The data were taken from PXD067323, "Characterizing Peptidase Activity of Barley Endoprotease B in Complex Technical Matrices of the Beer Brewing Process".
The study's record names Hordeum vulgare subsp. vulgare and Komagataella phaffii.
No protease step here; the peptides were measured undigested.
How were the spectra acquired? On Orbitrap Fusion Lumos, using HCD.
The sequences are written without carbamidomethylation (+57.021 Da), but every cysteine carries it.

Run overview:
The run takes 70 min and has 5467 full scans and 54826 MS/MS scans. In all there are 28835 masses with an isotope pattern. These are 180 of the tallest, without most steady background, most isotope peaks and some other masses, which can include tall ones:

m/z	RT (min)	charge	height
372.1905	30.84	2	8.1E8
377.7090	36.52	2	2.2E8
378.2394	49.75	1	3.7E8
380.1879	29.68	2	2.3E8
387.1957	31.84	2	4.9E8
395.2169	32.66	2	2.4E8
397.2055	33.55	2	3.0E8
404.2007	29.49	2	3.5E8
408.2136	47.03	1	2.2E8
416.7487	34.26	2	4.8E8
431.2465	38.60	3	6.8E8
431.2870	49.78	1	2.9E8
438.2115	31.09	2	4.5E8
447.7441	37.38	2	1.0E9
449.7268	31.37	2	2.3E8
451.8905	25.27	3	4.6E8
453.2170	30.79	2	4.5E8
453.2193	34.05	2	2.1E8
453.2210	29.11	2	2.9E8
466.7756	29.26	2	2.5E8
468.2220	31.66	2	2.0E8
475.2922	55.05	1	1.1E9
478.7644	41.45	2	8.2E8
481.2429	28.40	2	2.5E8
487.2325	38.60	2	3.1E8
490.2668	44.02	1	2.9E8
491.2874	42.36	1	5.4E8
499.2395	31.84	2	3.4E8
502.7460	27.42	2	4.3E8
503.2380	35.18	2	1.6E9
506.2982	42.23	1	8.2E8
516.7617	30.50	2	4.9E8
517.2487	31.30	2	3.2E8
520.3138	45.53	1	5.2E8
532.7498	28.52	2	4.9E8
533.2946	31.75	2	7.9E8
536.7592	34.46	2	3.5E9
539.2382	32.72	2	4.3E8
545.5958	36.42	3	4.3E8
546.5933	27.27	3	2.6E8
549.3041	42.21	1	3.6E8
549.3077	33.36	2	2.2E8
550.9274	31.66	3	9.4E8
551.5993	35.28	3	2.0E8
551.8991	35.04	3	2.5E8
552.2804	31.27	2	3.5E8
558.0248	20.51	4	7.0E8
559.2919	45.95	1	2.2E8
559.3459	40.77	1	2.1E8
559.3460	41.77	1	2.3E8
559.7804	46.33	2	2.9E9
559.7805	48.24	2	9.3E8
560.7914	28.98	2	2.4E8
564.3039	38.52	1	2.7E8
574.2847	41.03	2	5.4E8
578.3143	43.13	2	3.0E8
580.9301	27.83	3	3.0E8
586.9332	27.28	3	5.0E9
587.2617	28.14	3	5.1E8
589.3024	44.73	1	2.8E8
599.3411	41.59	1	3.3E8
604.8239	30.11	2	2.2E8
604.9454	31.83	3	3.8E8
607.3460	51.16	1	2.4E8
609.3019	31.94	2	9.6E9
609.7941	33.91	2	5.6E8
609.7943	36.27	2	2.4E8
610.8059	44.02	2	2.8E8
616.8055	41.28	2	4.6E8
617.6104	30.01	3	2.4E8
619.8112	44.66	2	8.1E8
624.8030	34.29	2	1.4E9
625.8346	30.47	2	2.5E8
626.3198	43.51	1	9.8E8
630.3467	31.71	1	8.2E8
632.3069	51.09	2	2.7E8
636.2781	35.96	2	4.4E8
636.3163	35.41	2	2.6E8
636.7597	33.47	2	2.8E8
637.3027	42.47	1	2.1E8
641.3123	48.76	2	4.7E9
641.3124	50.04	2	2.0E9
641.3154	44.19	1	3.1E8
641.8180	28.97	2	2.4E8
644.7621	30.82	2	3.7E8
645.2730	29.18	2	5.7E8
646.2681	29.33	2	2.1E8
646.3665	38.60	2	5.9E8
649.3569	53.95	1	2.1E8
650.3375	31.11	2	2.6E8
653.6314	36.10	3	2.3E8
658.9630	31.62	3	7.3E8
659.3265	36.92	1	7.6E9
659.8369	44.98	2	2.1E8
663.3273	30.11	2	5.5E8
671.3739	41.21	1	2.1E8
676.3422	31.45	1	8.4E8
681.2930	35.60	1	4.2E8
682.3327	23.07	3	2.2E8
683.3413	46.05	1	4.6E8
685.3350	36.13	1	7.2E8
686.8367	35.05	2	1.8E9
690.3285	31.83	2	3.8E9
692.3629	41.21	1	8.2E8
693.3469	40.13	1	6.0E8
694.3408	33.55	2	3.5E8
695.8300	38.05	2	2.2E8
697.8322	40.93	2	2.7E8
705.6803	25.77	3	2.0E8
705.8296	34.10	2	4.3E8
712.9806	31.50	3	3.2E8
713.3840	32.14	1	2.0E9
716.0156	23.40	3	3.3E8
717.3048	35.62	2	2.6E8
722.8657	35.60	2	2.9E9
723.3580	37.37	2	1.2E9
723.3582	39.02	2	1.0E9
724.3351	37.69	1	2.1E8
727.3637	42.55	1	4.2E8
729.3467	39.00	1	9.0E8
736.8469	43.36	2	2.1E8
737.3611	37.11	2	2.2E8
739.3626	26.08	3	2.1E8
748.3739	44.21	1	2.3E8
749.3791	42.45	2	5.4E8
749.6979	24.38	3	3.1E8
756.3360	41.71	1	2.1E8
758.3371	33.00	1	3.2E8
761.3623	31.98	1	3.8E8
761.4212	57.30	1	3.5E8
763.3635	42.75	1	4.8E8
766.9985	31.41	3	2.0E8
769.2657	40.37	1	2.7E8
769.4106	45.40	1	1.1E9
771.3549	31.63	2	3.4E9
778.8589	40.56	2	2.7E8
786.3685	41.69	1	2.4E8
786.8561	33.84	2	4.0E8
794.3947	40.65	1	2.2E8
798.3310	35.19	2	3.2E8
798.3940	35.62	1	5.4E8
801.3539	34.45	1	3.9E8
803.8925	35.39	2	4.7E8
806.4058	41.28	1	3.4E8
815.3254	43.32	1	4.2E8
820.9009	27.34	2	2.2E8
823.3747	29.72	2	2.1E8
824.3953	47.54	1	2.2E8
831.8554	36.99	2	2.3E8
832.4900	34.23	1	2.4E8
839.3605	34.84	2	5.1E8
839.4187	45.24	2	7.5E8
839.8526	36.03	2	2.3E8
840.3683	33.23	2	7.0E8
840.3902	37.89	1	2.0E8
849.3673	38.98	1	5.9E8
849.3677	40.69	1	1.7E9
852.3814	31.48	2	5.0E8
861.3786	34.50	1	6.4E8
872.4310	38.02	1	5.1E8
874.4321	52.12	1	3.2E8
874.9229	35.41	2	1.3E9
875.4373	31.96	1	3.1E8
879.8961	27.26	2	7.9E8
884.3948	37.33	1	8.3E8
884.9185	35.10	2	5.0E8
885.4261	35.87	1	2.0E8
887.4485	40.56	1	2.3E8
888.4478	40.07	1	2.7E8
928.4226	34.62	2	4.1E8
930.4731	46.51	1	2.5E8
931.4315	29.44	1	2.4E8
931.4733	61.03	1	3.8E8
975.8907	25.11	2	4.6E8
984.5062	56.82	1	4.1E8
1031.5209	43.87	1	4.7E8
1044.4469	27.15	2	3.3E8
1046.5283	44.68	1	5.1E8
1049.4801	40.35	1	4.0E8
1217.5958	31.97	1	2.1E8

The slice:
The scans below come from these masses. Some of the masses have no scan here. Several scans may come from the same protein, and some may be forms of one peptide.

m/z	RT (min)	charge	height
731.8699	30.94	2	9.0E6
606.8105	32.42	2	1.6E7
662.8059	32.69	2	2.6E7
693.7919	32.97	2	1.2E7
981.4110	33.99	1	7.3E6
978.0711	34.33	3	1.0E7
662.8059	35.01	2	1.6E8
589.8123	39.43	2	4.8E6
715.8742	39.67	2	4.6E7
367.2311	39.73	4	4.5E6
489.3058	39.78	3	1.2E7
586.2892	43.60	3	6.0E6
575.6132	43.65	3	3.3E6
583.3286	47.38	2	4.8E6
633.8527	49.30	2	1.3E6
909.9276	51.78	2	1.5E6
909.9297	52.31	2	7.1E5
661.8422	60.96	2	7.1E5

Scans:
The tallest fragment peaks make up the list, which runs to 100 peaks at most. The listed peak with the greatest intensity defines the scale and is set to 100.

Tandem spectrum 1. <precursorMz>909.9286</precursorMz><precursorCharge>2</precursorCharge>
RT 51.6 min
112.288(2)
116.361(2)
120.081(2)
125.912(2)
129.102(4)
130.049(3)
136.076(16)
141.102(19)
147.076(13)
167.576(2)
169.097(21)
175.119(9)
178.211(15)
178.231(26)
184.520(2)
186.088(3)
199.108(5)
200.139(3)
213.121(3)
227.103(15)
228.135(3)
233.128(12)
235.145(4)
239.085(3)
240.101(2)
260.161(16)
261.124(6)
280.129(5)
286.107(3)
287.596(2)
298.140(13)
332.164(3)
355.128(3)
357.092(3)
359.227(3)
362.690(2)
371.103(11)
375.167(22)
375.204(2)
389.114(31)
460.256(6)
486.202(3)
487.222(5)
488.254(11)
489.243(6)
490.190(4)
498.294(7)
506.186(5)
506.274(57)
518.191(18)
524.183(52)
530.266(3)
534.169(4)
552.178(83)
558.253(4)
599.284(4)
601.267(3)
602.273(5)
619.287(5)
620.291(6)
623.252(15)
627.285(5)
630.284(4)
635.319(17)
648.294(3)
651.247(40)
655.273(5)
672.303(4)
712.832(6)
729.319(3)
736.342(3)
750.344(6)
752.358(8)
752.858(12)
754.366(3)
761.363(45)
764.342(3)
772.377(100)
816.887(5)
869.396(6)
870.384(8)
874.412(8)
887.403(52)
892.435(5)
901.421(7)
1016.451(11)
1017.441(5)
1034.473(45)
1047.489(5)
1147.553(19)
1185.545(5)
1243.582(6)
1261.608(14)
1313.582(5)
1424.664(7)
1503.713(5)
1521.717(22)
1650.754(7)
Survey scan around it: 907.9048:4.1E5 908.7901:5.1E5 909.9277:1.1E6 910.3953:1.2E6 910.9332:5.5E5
Possible sequences:
1. APEPYNLFDHEPSFR (very strong)
From: Predicted protein (LOC123446504, F2CYL7, Hordeum vulgare)
Fragment annotation: imm. F at 120.081, imm. Y at 136.076, a2 at 141.102, b2 at 169.097, y1 at 175.119, internal PE-CO at 199.108, internal NL-CO at 200.139, internal PE at 227.103, internal NL at 228.135, internal PY-CO at 233.128, internal PY at 261.124, b3-H2O at 280.129, b3 at 298.140, internal PSF at 332.164, internal PYN at 375.167, internal NLF at 375.204, internal PEPY at 487.222, internal PYNL at 488.254, y4-NH3 at 489.243, y4 at 506.274, a5 at 530.266, b5 at 558.253, internal PEPYN at 601.267, y5 at 635.319, b11-H2O++ at 648.294, b6-NH3 at 655.273, b6 at 672.303, y11++ at 712.832, internal PYNLFD at 750.344, y12-H2O++ at 752.358, y12-NH3++ at 752.858, y6-H2O at 754.366, y12++ at 761.363, y6 at 772.377, y13-H2O++ at 816.887, y7-H2O at 869.396, y7-NH3 at 870.384, y14++ at 874.412, y7 at 887.403, precursor-NH3++ at 901.421, y8-H2O at 1016.451, y8-NH3 at 1017.441, y8 at 1034.473, b9 at 1047.489, y9 at 1147.553, y10-H2O at 1243.582, y10 at 1261.608, b11 at 1313.582, y11 at 1424.664, y12-H2O at 1503.713, y12 at 1521.717, y13 at 1650.754

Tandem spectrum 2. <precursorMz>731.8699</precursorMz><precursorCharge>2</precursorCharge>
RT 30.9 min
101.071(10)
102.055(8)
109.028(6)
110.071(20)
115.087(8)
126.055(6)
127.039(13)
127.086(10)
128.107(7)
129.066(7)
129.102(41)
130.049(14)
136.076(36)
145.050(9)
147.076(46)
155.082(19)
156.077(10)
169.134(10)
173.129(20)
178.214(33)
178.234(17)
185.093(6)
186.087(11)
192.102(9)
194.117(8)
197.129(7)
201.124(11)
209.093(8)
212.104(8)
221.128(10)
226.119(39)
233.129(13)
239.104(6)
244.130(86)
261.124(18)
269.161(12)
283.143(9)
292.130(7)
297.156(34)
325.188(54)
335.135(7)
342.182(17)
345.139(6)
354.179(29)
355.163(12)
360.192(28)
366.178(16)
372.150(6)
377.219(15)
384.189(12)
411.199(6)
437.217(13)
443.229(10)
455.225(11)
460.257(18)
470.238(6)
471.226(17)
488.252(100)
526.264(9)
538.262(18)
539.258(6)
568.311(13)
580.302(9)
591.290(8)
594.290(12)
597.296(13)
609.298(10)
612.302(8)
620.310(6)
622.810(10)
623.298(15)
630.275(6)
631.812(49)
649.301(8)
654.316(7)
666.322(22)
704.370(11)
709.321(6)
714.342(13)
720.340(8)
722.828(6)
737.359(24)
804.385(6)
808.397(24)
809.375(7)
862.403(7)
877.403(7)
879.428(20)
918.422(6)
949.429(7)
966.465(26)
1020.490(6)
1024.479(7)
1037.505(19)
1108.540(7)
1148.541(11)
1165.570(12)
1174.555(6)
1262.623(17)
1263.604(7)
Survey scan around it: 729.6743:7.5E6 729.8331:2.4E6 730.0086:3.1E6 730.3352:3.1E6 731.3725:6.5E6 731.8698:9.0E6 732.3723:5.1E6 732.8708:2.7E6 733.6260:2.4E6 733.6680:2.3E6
Possible sequences:
1. VTPGAASAAAGAKNGYG (very strong)
From: H(+)-exporting diphosphatase (LOC123408755, A0A8I7BIF5, Hordeum vulgare)
Fragment annotation: imm. Y at 136.076, a2 at 173.129, b2 at 201.124, internal PGA at 226.119, y2 at 239.104, internal PGAA at 297.156, internal NGY at 335.135, internal PGAAS at 384.189, internal PGAASA at 455.225, y5 at 538.262, y6 at 609.298, y15-H2O++ at 622.810, y15-NH3++ at 623.298, y15++ at 631.812, y7-NH3 at 649.301, y7 at 666.322, y8 at 737.359, y9 at 808.397, y10-NH3 at 862.403, y10 at 879.428, y11 at 966.465, y12 at 1037.505, y13 at 1108.540, y14-NH3 at 1148.541, y14 at 1165.570, y15 at 1262.623

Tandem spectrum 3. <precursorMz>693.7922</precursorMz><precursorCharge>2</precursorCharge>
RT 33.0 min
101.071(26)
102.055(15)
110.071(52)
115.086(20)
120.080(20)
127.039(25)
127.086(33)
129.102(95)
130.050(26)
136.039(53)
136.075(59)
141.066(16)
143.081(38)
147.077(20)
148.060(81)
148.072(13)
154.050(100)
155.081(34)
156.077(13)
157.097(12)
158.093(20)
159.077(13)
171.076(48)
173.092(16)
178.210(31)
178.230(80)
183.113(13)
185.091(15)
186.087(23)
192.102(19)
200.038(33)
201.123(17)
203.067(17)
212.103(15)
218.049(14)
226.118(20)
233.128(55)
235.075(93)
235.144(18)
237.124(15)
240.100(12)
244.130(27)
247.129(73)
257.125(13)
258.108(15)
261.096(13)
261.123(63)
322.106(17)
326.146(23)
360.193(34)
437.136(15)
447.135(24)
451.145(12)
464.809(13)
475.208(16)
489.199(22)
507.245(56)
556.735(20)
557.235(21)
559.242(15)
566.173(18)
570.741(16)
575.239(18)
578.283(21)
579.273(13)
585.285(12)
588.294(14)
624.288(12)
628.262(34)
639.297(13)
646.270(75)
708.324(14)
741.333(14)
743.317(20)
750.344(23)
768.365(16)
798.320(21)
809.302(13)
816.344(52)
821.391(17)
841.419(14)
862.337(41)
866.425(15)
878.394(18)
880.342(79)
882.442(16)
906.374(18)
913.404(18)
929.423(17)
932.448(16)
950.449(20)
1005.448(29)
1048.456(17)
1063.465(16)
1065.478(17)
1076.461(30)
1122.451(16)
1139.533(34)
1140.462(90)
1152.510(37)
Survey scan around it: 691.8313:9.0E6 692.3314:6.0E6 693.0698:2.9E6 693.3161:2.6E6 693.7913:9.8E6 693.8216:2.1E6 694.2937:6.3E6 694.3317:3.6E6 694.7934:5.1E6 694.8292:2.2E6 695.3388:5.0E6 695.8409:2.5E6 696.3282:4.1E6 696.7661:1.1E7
Possible sequences:
1. SM[Oxidation]SDEDKAPYVE (very strong)
From: HMG box domain-containing protein (A0A8I7BH75, Hordeum vulgare)
Fragment annotation: imm. E at 102.055, y1-H2O at 130.050, imm. Y at 136.075, y1 at 148.060, b2-CH4SO at 171.076, b2 at 235.075, y2 at 247.129, b3-CH4SO at 258.108, b3 at 322.106, internal PYV at 360.193, b4 at 437.136, internal SDED at 447.135, b9++ at 489.199, y4 at 507.245, b5 at 566.173, y5 at 578.283, b7 at 809.302, b8-CH4SO at 816.344, b8-H2O at 862.337, b8 at 880.342, y8-H2O at 932.448, y8 at 950.449, y9-NH3 at 1048.456, y9 at 1065.478, b10-CH4SO at 1076.461, b10-H2O at 1122.451, b10 at 1140.462, y10 at 1152.510

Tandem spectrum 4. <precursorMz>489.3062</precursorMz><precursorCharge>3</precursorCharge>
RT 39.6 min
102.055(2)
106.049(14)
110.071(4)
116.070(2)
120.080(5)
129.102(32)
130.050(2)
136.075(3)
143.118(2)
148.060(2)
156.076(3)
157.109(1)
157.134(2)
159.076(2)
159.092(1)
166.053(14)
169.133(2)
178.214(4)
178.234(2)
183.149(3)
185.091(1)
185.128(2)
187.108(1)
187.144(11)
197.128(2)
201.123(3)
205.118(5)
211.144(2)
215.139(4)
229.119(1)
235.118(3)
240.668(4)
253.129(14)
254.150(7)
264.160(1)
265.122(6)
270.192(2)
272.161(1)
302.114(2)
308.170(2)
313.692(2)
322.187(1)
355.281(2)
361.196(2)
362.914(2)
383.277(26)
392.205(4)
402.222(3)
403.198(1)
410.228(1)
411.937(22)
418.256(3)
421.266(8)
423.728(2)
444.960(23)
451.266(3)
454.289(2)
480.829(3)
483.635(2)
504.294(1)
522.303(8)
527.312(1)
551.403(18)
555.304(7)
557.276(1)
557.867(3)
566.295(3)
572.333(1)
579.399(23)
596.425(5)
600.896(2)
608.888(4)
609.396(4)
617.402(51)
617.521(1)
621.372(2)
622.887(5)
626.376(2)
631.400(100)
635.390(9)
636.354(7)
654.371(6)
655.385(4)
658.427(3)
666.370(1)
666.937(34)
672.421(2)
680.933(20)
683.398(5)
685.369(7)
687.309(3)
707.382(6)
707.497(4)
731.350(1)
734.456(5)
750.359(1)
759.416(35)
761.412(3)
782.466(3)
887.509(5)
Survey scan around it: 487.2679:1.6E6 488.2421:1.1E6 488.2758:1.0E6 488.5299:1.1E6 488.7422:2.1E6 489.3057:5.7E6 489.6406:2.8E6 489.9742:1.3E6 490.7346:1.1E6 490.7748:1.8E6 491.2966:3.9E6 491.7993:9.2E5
Possible sequences:
1. RILPVKPRGPFVS (very strong)
From: Predicted protein (LOC123446504, F2CYL7, Hordeum vulgare)
Fragment annotation: y1 at 106.049, imm. F at 120.080, y2-H2O at 187.108, y2 at 205.118, b4++ at 240.668, b2 at 270.192, a3 at 355.281, b3 at 383.277, b8++ at 480.829, precursor-NH3+++ at 483.635, a5 at 551.403, internal PRGPF at 555.304, b10++ at 557.867, b5 at 579.399, b11-NH3++ at 622.887, b11++ at 631.400, internal PRGPFV at 654.371, b12-NH3++ at 672.421, b12++ at 680.933, b6 at 707.497, y7 at 759.416, y8 at 887.509

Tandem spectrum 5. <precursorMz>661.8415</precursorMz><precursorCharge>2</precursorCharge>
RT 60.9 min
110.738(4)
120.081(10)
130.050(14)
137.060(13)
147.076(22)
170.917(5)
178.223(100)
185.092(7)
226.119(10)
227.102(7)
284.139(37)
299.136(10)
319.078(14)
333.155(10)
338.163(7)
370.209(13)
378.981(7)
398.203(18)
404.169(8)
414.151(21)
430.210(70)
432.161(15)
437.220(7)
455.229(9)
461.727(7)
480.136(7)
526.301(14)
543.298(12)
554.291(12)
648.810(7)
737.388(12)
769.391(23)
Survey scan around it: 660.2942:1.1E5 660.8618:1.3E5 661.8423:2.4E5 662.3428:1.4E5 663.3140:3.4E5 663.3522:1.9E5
Possible sequences:
1. GVPGSGVPELPWQ (very strong)
From: Predicted protein (LOC123446504, F2CYL7, Hordeum vulgare)
Fragment annotation: y1-NH3 at 130.050, y1 at 147.076, internal PGSG at 299.136, y2 at 333.155, a5 at 370.209, b5 at 398.203, y3 at 430.210, b6-H2O at 437.220, b6 at 455.229, a7 at 526.301, y4 at 543.298, b7 at 554.291, y6 at 769.391

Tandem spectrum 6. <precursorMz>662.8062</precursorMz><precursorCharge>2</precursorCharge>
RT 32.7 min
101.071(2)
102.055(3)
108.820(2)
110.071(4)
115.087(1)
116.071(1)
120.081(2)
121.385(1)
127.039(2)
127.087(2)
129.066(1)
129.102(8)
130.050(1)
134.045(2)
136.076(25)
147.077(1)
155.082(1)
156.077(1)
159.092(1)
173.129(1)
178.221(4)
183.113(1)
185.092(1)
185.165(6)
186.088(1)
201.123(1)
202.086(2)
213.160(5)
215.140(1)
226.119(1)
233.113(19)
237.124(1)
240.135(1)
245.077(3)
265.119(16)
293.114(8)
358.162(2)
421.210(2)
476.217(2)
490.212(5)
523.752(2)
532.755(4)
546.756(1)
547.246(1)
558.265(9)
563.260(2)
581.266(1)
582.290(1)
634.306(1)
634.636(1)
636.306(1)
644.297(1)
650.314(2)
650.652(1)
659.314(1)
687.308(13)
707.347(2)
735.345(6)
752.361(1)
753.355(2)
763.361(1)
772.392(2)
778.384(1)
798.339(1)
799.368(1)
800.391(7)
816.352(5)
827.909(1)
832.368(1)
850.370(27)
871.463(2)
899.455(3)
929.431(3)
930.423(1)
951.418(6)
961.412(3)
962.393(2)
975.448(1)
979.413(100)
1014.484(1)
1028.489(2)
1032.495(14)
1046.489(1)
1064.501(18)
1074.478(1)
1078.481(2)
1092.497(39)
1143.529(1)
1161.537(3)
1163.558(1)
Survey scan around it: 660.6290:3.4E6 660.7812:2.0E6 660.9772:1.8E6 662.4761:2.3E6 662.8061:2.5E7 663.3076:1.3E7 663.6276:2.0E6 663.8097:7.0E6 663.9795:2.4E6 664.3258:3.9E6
Possible sequences:
1. YEGGRTADEIVD (very strong)
From: Protein disulfide-isomerase (LOC123447910, A0A8I7BBR7, Hordeum vulgare)
Fragment annotation: imm. E at 102.055, y1 at 134.045, imm. Y at 136.076, internal IV-CO at 185.165, internal IV at 213.160, y2 at 233.113, internal DE at 245.077, a2 at 265.119, b2 at 293.114, internal DEI at 358.162, b9++ at 490.212, b10++ at 546.756, b5 at 563.260, a7 at 707.347, b7 at 735.345, b8-H2O at 832.368, b8 at 850.370, a9 at 951.418, b9-H2O at 961.412, b9-NH3 at 962.393, b9 at 979.413, y10-H2O at 1014.484, y10 at 1032.495, a10 at 1064.501, b10-H2O at 1074.478, b10 at 1092.497, y11-H2O at 1143.529, y11 at 1161.537

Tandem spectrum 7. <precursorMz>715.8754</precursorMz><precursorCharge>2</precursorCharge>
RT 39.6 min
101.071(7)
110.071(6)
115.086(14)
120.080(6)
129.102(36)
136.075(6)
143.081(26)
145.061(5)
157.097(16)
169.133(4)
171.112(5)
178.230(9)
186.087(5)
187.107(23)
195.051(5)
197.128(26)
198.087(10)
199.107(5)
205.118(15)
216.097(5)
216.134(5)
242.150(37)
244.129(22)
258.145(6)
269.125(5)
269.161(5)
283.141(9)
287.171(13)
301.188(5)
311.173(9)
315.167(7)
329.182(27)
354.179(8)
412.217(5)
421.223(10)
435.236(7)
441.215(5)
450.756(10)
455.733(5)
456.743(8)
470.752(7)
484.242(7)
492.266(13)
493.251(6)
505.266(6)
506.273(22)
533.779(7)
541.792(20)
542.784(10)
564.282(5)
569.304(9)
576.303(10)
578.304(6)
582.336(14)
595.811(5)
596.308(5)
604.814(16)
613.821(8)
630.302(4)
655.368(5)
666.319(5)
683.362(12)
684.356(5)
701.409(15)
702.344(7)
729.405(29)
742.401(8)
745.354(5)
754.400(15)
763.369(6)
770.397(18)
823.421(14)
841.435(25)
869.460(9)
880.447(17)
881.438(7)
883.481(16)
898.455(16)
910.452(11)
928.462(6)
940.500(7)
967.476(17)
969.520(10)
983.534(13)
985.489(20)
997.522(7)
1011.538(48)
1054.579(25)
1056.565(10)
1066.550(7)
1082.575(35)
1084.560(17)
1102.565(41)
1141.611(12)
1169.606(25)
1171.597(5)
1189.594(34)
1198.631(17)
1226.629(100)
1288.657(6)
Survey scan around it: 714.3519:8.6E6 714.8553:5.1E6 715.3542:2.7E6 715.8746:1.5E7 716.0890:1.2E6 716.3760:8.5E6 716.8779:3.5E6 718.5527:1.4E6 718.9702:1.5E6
Possible sequences:
1. AAVSPRFPGQASGVS (very strong)
From: Predicted protein (LOC123424850, F2EG53, Hordeum vulgare)
Fragment annotation: imm. Q at 101.071, a2 at 115.086, imm. F at 120.080, internal GV-CO at 129.102, b2 at 143.081, internal SG at 145.061, internal GV at 157.097, internal AV at 171.112, internal GQ at 186.087, y2-H2O at 187.107, internal ASG-H2O at 198.087, y2 at 205.118, internal ASG at 216.097, b3 at 242.150, y3-H2O at 244.129, internal AVS at 258.145, internal PGQ at 283.141, a4 at 301.188, b4-H2O at 311.173, internal ASGV at 315.167, b4 at 329.182, internal PGQA at 354.179, b10++ at 506.273, b11++ at 541.792, y11-H2O++ at 542.784, b12-H2O++ at 576.303, b6 at 582.336, b13-H2O++ at 604.814, b13++ at 613.821, internal PRFPGQ at 683.362, a7 at 701.409, y8 at 702.344, b7 at 729.405, b9 at 883.481, b10 at 1011.538, a11 at 1054.579, b11 at 1082.575, y11-H2O at 1084.560, y11 at 1102.565, a12 at 1141.611, b12 at 1169.606, y12-H2O at 1171.597, y12 at 1189.594, a13 at 1198.631, b13 at 1226.629, y13 at 1288.657

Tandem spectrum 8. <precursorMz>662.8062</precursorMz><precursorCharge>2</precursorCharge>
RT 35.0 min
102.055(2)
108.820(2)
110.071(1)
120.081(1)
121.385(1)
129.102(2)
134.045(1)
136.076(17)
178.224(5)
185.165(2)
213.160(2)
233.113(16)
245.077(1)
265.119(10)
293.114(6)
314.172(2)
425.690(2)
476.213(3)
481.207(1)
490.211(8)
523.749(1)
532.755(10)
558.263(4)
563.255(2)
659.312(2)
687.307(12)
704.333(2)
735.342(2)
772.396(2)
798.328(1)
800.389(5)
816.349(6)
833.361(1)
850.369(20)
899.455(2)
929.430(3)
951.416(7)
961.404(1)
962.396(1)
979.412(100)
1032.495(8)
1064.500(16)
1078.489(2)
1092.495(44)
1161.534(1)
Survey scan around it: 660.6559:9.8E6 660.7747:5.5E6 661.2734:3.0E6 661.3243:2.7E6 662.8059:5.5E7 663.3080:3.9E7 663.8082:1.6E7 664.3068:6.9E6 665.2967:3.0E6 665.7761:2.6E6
Same precursor as scan 6, but 2 min later. Shared peaks include scan 6's b8, b9, b9++, b10, y1, y2, y10 and y11.
Possible sequences:
1. YEGGRTADEIVD (very strong)
From: Protein disulfide-isomerase (LOC123447910, A0A8I7BBR7, Hordeum vulgare)
Fragment annotation: imm. E at 102.055, y1 at 134.045, imm. Y at 136.076, internal IV-CO at 185.165, internal IV at 213.160, y2 at 233.113, internal DE at 245.077, a2 at 265.119, b2 at 293.114, b8++ at 425.690, b9-H2O++ at 481.207, b9++ at 490.211, b5 at 563.255, b7 at 735.342, b8 at 850.369, a9 at 951.416, b9-H2O at 961.404, b9 at 979.412, y10 at 1032.495, a10 at 1064.500, b10 at 1092.495, y11 at 1161.534

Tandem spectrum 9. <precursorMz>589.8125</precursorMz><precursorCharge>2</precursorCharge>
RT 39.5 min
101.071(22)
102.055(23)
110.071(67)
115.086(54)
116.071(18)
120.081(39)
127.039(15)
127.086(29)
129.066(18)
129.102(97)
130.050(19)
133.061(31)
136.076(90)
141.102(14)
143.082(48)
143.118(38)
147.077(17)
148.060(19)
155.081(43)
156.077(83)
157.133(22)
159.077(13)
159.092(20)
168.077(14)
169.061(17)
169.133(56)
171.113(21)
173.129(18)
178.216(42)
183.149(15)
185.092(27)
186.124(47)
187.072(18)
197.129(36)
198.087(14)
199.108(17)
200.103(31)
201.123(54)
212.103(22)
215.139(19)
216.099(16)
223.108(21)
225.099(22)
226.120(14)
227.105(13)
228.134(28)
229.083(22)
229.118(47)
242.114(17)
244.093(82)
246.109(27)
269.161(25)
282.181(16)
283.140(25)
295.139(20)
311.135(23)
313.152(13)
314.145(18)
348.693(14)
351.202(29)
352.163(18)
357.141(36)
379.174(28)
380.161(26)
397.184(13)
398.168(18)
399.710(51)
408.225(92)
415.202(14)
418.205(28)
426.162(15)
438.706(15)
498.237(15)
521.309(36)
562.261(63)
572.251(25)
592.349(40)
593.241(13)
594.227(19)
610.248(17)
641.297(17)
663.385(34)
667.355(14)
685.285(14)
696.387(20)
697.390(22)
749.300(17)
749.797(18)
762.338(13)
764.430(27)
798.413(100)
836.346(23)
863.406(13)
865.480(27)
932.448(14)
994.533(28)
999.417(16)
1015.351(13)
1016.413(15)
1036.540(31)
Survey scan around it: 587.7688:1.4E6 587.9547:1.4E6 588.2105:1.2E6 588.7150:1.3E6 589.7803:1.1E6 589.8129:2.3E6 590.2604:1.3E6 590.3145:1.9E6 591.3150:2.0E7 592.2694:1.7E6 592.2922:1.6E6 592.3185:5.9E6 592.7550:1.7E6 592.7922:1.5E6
Possible sequences:
1. AAGNTTAAIGKGF (very strong)
From: H(+)-exporting diphosphatase (LOC123408755, A0A8I7BIF5, Hordeum vulgare)
Fragment annotation: a2 at 115.086, imm. F at 120.081, b2 at 143.082, b3 at 200.103, y2 at 223.108, b4 at 314.145, y3 at 351.202, b5-H2O at 397.184, b5-NH3 at 398.168, y4 at 408.225, b6-H2O at 498.237, y5 at 521.309, y6 at 592.349, b8-NH3 at 641.297, y7 at 663.385, y8 at 764.430, y9 at 865.480, y11 at 1036.540

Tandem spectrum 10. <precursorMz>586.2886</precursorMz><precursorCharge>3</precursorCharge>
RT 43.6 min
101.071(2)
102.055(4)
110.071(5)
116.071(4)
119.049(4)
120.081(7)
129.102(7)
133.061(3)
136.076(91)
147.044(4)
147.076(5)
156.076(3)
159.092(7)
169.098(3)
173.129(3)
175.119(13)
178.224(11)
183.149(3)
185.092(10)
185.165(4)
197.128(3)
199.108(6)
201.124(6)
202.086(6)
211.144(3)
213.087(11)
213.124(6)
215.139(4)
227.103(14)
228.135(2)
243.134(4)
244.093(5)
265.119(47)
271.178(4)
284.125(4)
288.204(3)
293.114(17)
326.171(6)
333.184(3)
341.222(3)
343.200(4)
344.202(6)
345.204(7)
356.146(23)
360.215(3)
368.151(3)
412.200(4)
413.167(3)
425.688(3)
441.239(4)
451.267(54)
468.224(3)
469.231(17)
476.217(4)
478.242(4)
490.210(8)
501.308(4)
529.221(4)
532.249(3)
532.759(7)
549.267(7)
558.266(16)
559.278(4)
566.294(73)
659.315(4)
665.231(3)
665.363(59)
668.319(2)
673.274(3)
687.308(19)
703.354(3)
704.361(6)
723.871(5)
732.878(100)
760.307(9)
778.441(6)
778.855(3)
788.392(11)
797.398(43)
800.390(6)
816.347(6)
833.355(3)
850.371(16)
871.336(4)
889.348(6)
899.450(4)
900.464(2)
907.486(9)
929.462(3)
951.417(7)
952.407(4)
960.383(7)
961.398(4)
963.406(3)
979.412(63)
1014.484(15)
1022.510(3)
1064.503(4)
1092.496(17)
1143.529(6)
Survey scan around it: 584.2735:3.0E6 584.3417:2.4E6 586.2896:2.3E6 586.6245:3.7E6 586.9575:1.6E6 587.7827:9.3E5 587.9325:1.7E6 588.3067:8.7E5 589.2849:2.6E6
Relative to scan 6, the neutral mass is about 432.25 Da heavier. The peaks in common include scan 6's b2, b8, b9, b9++ and b10. Moved by the same mass: that scan's y1 to 566.294 (y4 here), y2 to 665.363 (y5 here).
Possible sequences:
1. YEGGRTADEIVDYIR (very strong)
From: Protein disulfide-isomerase (LOC123447910, A0A8I7BBR7, Hordeum vulgare)
Fragment annotation: imm. E at 102.055, imm. Y at 136.076, y1 at 175.119, internal EI-CO at 215.139, internal EI at 243.134, internal EGG at 244.093, a2 at 265.119, y2-NH3 at 271.178, y2 at 288.204, b2 at 293.114, y5++ at 333.184, b8++ at 425.688, y3 at 451.267, b9++ at 490.210, y4-NH3 at 549.267, y4 at 566.294, y5 at 665.363, y12++ at 704.361, y13-H2O++ at 723.871, y13++ at 732.878, y6 at 778.441, y14-H2O++ at 788.392, y14++ at 797.398, b8 at 850.371, y7 at 907.486, a9 at 951.417, b9-H2O at 961.398, b9 at 979.412, y8 at 1022.510, a10 at 1064.503, b10 at 1092.496

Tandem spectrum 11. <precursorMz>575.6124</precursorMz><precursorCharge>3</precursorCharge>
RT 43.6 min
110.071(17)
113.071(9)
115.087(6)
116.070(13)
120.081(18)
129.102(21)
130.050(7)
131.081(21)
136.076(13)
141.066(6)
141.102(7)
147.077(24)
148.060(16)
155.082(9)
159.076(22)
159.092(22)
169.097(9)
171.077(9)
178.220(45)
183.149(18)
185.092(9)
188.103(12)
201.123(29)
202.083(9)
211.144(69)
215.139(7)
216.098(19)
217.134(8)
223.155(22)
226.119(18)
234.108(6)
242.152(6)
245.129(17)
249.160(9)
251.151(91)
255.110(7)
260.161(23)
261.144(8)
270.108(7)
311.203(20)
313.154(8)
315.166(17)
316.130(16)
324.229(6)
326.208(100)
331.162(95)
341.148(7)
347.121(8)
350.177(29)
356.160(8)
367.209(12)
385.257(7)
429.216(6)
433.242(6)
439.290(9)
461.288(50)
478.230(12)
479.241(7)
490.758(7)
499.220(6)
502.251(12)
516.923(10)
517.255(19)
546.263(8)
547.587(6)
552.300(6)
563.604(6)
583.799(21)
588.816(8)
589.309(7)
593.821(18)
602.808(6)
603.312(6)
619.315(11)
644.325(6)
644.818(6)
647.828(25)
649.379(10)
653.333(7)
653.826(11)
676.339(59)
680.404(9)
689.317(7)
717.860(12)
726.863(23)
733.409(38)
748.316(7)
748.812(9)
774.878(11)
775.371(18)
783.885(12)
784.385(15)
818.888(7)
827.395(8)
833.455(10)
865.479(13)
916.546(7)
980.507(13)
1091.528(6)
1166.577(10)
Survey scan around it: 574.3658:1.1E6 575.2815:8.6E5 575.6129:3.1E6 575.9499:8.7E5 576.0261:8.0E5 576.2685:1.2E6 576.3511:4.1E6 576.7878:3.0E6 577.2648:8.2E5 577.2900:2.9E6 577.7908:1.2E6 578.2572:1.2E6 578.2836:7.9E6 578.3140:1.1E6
Possible sequences:
1. ASNTGGAWDNAKKYIE (very strong)
From: H(+)-exporting diphosphatase (LOC123408755, A0A8I7BIF5, Hordeum vulgare)
Fragment annotation: y1-H2O at 130.050, a2 at 131.081, imm. Y at 136.076, b2-H2O at 141.066, y1 at 148.060, b2 at 159.076, imm. W at 159.092, internal TGG at 216.098, a3 at 245.129, b3-H2O at 255.110, y2 at 261.144, b4-H2O at 356.160, y6-H2O++ at 367.209, y7++ at 433.242, y8++ at 490.758, y4 at 552.300, y9++ at 583.799, y10++ at 619.315, y11++ at 647.828, y12++ at 676.339, y5 at 680.404, y13-H2O++ at 717.860, y13++ at 726.863, y14-H2O++ at 774.878, y14-NH3++ at 775.371, y14++ at 783.885, y14++ iso1 at 784.385, y15-NH3++ at 818.888, y15++ at 827.395, y7 at 865.479, y8 at 980.507, y9 at 1166.577

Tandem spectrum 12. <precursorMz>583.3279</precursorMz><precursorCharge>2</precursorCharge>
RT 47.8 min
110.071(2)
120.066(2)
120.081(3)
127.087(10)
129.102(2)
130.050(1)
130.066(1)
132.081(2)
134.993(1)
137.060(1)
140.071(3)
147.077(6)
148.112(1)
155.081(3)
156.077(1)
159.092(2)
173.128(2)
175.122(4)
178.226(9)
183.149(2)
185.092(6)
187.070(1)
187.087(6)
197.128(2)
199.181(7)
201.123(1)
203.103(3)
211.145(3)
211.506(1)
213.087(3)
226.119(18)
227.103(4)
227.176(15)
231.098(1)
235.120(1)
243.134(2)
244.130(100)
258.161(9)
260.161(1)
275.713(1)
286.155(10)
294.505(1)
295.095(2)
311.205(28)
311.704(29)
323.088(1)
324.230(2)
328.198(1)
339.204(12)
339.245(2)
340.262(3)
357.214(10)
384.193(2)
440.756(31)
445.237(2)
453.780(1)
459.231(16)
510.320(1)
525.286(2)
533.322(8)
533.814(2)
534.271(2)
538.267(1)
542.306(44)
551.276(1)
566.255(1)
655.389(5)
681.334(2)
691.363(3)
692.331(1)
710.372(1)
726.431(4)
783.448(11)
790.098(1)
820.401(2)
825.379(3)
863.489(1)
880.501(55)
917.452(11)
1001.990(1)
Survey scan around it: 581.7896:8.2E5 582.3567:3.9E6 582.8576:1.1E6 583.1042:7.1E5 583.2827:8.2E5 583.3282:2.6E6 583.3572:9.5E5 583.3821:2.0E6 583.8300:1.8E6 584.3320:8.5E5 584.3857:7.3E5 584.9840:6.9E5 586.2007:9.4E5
Possible sequences:
1. VWPGALPGGGVR (strong)
From: Predicted protein (LOC123395625, F2CTV7, Hordeum vulgare)
Fragment annotation: imm. W at 159.092, y1 at 175.122, internal PGA at 226.119, a2 at 258.161, b2 at 286.155, y7++ at 328.198, internal PGAL at 339.204, y10++ at 440.756, y6 at 542.306, y7 at 655.389, y8 at 726.431, y9 at 783.448, y10 at 880.501

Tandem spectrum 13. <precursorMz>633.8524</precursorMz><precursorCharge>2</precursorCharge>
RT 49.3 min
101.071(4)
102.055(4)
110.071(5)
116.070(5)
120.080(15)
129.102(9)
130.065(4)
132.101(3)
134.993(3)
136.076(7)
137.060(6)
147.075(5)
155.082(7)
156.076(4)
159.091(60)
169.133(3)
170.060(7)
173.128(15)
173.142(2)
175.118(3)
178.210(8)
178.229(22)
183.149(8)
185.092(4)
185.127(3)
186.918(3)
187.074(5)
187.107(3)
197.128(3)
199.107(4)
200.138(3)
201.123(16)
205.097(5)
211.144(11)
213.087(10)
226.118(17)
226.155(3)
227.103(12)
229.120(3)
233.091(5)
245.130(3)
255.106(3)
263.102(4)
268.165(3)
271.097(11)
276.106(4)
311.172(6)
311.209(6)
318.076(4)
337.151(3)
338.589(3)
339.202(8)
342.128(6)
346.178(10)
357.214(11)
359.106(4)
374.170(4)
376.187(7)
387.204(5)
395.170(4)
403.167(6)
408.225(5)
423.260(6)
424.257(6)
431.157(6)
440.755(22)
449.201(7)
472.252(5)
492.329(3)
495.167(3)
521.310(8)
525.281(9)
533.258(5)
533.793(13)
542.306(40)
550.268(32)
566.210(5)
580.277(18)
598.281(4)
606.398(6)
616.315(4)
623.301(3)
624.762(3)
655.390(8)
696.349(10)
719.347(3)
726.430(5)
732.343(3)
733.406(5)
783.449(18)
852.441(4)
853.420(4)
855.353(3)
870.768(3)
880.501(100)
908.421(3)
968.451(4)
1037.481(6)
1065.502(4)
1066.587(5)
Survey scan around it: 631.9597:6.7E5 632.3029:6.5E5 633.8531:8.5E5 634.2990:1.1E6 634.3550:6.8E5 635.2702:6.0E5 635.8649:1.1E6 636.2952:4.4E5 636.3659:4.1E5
Against scan 12, the neutral mass is about 101.05 Da heavier. Shared peaks include that scan's y1, y6, y7, y8, y9, y10 and y10++. Shifted by that mass: that scan's b2 to 387.204 (b3 here).
Possible sequences:
1. TVWPGALPGGGVR (very strong)
From: Predicted protein (LOC123395625, F2CTV7, Hordeum vulgare)
Fragment annotation: imm. W at 159.091, a2 at 173.128, y1 at 175.118, b2 at 201.123, internal PGA at 226.118, internal LPG at 268.165, internal PGAL at 339.202, b3 at 387.204, y10++ at 440.755, y6-NH3 at 525.281, y11++ at 533.793, y6 at 542.306, y7 at 655.390, y8 at 726.430, y9 at 783.449, y10 at 880.501, y11 at 1066.587

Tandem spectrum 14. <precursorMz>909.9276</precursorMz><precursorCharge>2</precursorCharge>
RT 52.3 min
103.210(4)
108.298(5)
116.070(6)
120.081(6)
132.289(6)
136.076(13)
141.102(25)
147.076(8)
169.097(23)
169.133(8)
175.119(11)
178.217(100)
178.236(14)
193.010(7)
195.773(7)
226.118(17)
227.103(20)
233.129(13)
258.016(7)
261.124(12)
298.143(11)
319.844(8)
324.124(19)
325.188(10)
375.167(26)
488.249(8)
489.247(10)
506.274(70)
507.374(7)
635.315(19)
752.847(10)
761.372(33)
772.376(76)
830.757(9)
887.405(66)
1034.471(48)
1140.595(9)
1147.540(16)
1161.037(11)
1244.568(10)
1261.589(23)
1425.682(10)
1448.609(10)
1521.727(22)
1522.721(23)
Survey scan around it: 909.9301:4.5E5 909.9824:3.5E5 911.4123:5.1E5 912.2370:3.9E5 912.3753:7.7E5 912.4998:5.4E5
Same precursor as scan 1. The peaks in common include scan 1's y5, y6, y7, y8, y9, y10, y12 and y12++.
Possible sequences:
1. APEPYNLFDHEPSFR (very strong)
From: Predicted protein (LOC123446504, F2CYL7, Hordeum vulgare)
Fragment annotation: imm. F at 120.081, imm. Y at 136.076, a2 at 141.102, b2 at 169.097, y1 at 175.119, internal PE at 227.103, internal PY-CO at 233.129, internal PY at 261.124, b3 at 298.143, internal PYN at 375.167, internal PYNL at 488.249, y4-NH3 at 489.247, y4 at 506.274, y5 at 635.315, y12-NH3++ at 752.847, y12++ at 761.372, y6 at 772.376, y7 at 887.405, y8 at 1034.471, y9 at 1147.540, y10-NH3 at 1244.568, y10 at 1261.589, y12 at 1521.727, y12 iso1 at 1522.721

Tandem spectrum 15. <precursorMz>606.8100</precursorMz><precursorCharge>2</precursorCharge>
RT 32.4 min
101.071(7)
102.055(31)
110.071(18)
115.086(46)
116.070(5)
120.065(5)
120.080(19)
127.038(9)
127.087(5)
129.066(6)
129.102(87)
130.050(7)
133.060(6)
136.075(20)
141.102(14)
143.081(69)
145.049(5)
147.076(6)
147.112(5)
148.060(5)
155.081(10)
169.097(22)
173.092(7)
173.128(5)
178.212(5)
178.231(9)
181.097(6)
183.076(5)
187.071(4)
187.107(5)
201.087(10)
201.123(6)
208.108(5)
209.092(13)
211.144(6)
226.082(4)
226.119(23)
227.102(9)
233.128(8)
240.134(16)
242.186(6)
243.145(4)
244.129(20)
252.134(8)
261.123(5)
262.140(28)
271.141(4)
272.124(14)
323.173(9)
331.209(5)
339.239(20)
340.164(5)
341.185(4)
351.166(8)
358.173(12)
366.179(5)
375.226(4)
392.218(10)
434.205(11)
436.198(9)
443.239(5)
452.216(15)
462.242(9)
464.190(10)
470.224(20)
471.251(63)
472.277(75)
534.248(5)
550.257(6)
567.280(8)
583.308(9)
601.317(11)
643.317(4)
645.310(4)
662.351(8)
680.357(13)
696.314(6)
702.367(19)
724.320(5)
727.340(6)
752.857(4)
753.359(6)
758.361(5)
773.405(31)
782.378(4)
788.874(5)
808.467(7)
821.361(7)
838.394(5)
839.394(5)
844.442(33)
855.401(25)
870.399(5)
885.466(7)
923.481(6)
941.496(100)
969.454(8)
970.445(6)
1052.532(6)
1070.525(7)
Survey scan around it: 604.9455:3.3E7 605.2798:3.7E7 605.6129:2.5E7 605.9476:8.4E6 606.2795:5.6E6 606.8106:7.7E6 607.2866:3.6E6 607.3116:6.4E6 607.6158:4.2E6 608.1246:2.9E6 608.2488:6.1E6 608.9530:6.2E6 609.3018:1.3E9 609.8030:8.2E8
Possible sequences:
1. AAEPAATEPLKD (very strong)
From: Protein disulfide-isomerase (LOC123447910, A0A8I7BBR7, Hordeum vulgare)
Fragment annotation: imm. E at 102.055, a2 at 115.086, internal PA-CO at 141.102, b2 at 143.081, internal AT-H2O at 155.081, internal PA at 169.097, internal AT at 173.092, internal AE-H2O at 183.076, internal AE at 201.087, internal EP-H2O at 209.092, internal PL at 211.144, internal EP at 227.102, internal PAA at 240.134, internal LK at 242.186, a3 at 244.129, y2 at 262.140, b3 at 272.124, internal PLK at 339.239, internal PAAT at 341.185, b4-H2O at 351.166, y3 at 375.226, y9-H2O++ at 462.242, internal PAATE at 470.224, y9++ at 471.251, y4 at 472.277, internal PAATEP at 567.280, y5-H2O at 583.308, y5 at 601.317, y6 at 702.367, y7 at 773.405, b9 at 838.394, b9 iso1 at 839.394, y8 at 844.442, y9-H2O at 923.481, y9 at 941.496, y10-H2O at 1052.532

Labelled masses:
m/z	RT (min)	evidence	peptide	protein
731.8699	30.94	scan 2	VTPGAASAAAGAKNGYG	H(+)-exporting diphosphatase (A0A8I7BIF5)
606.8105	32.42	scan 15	AAEPAATEPLKD	Protein disulfide-isomerase (A0A8I7BBR7)
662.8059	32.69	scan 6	YEGGRTADEIVD	Protein disulfide-isomerase (A0A8I7BBR7)
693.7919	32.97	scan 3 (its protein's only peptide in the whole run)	SM[Oxidation]SDEDKAPYVE	HMG box domain-containing protein (A0A8I7BH75) (rests on one peptide)
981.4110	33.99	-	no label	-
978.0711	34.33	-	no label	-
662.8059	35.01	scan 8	YEGGRTADEIVD	Protein disulfide-isomerase (A0A8I7BBR7)
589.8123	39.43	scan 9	AAGNTTAAIGKGF	H(+)-exporting diphosphatase (A0A8I7BIF5)
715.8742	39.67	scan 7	AAVSPRFPGQASGVS	Predicted protein (F2EG53)
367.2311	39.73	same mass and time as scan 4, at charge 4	RILPVKPRGPFVS	Predicted protein (F2CYL7)
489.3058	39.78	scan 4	RILPVKPRGPFVS	Predicted protein (F2CYL7)
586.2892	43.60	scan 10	YEGGRTADEIVDYIR	Protein disulfide-isomerase (A0A8I7BBR7)
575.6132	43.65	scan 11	ASNTGGAWDNAKKYIE	H(+)-exporting diphosphatase (A0A8I7BIF5)
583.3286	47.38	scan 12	VWPGALPGGGVR	Predicted protein (F2CTV7)
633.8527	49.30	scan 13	TVWPGALPGGGVR	Predicted protein (F2CTV7)
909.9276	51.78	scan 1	APEPYNLFDHEPSFR	Predicted protein (F2CYL7)
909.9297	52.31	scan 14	APEPYNLFDHEPSFR	Predicted protein (F2CYL7)
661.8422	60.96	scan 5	GVPGSGVPELPWQ	Predicted protein (F2CYL7)

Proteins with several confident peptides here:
- Scans 1, 4, 5 and 14: 3 peptides of Predicted protein (LOC123446504, F2CYL7, Hordeum vulgare). These scans cover residues 82-94, 236-248 and 329-343 of its 517 residues.
- Scans 2, 9 and 11: 3 peptides of H(+)-exporting diphosphatase (LOC123408755, A0A8I7BIF5, Hordeum vulgare). These scans cover residues 36-52, 527-539 and 679-694 of its 762 residues.
- Scans 6, 8, 10 and 15: 3 peptides of Protein disulfide-isomerase (LOC123447910, A0A8I7BBR7, Hordeum vulgare). These scans cover residues 514-528 and 544-555 of its 557 residues.
- Scans 12 and 13: 2 peptides of Predicted protein (LOC123395625, F2CTV7, Hordeum vulgare). These scans cover residues 36-48 of its 227 residues.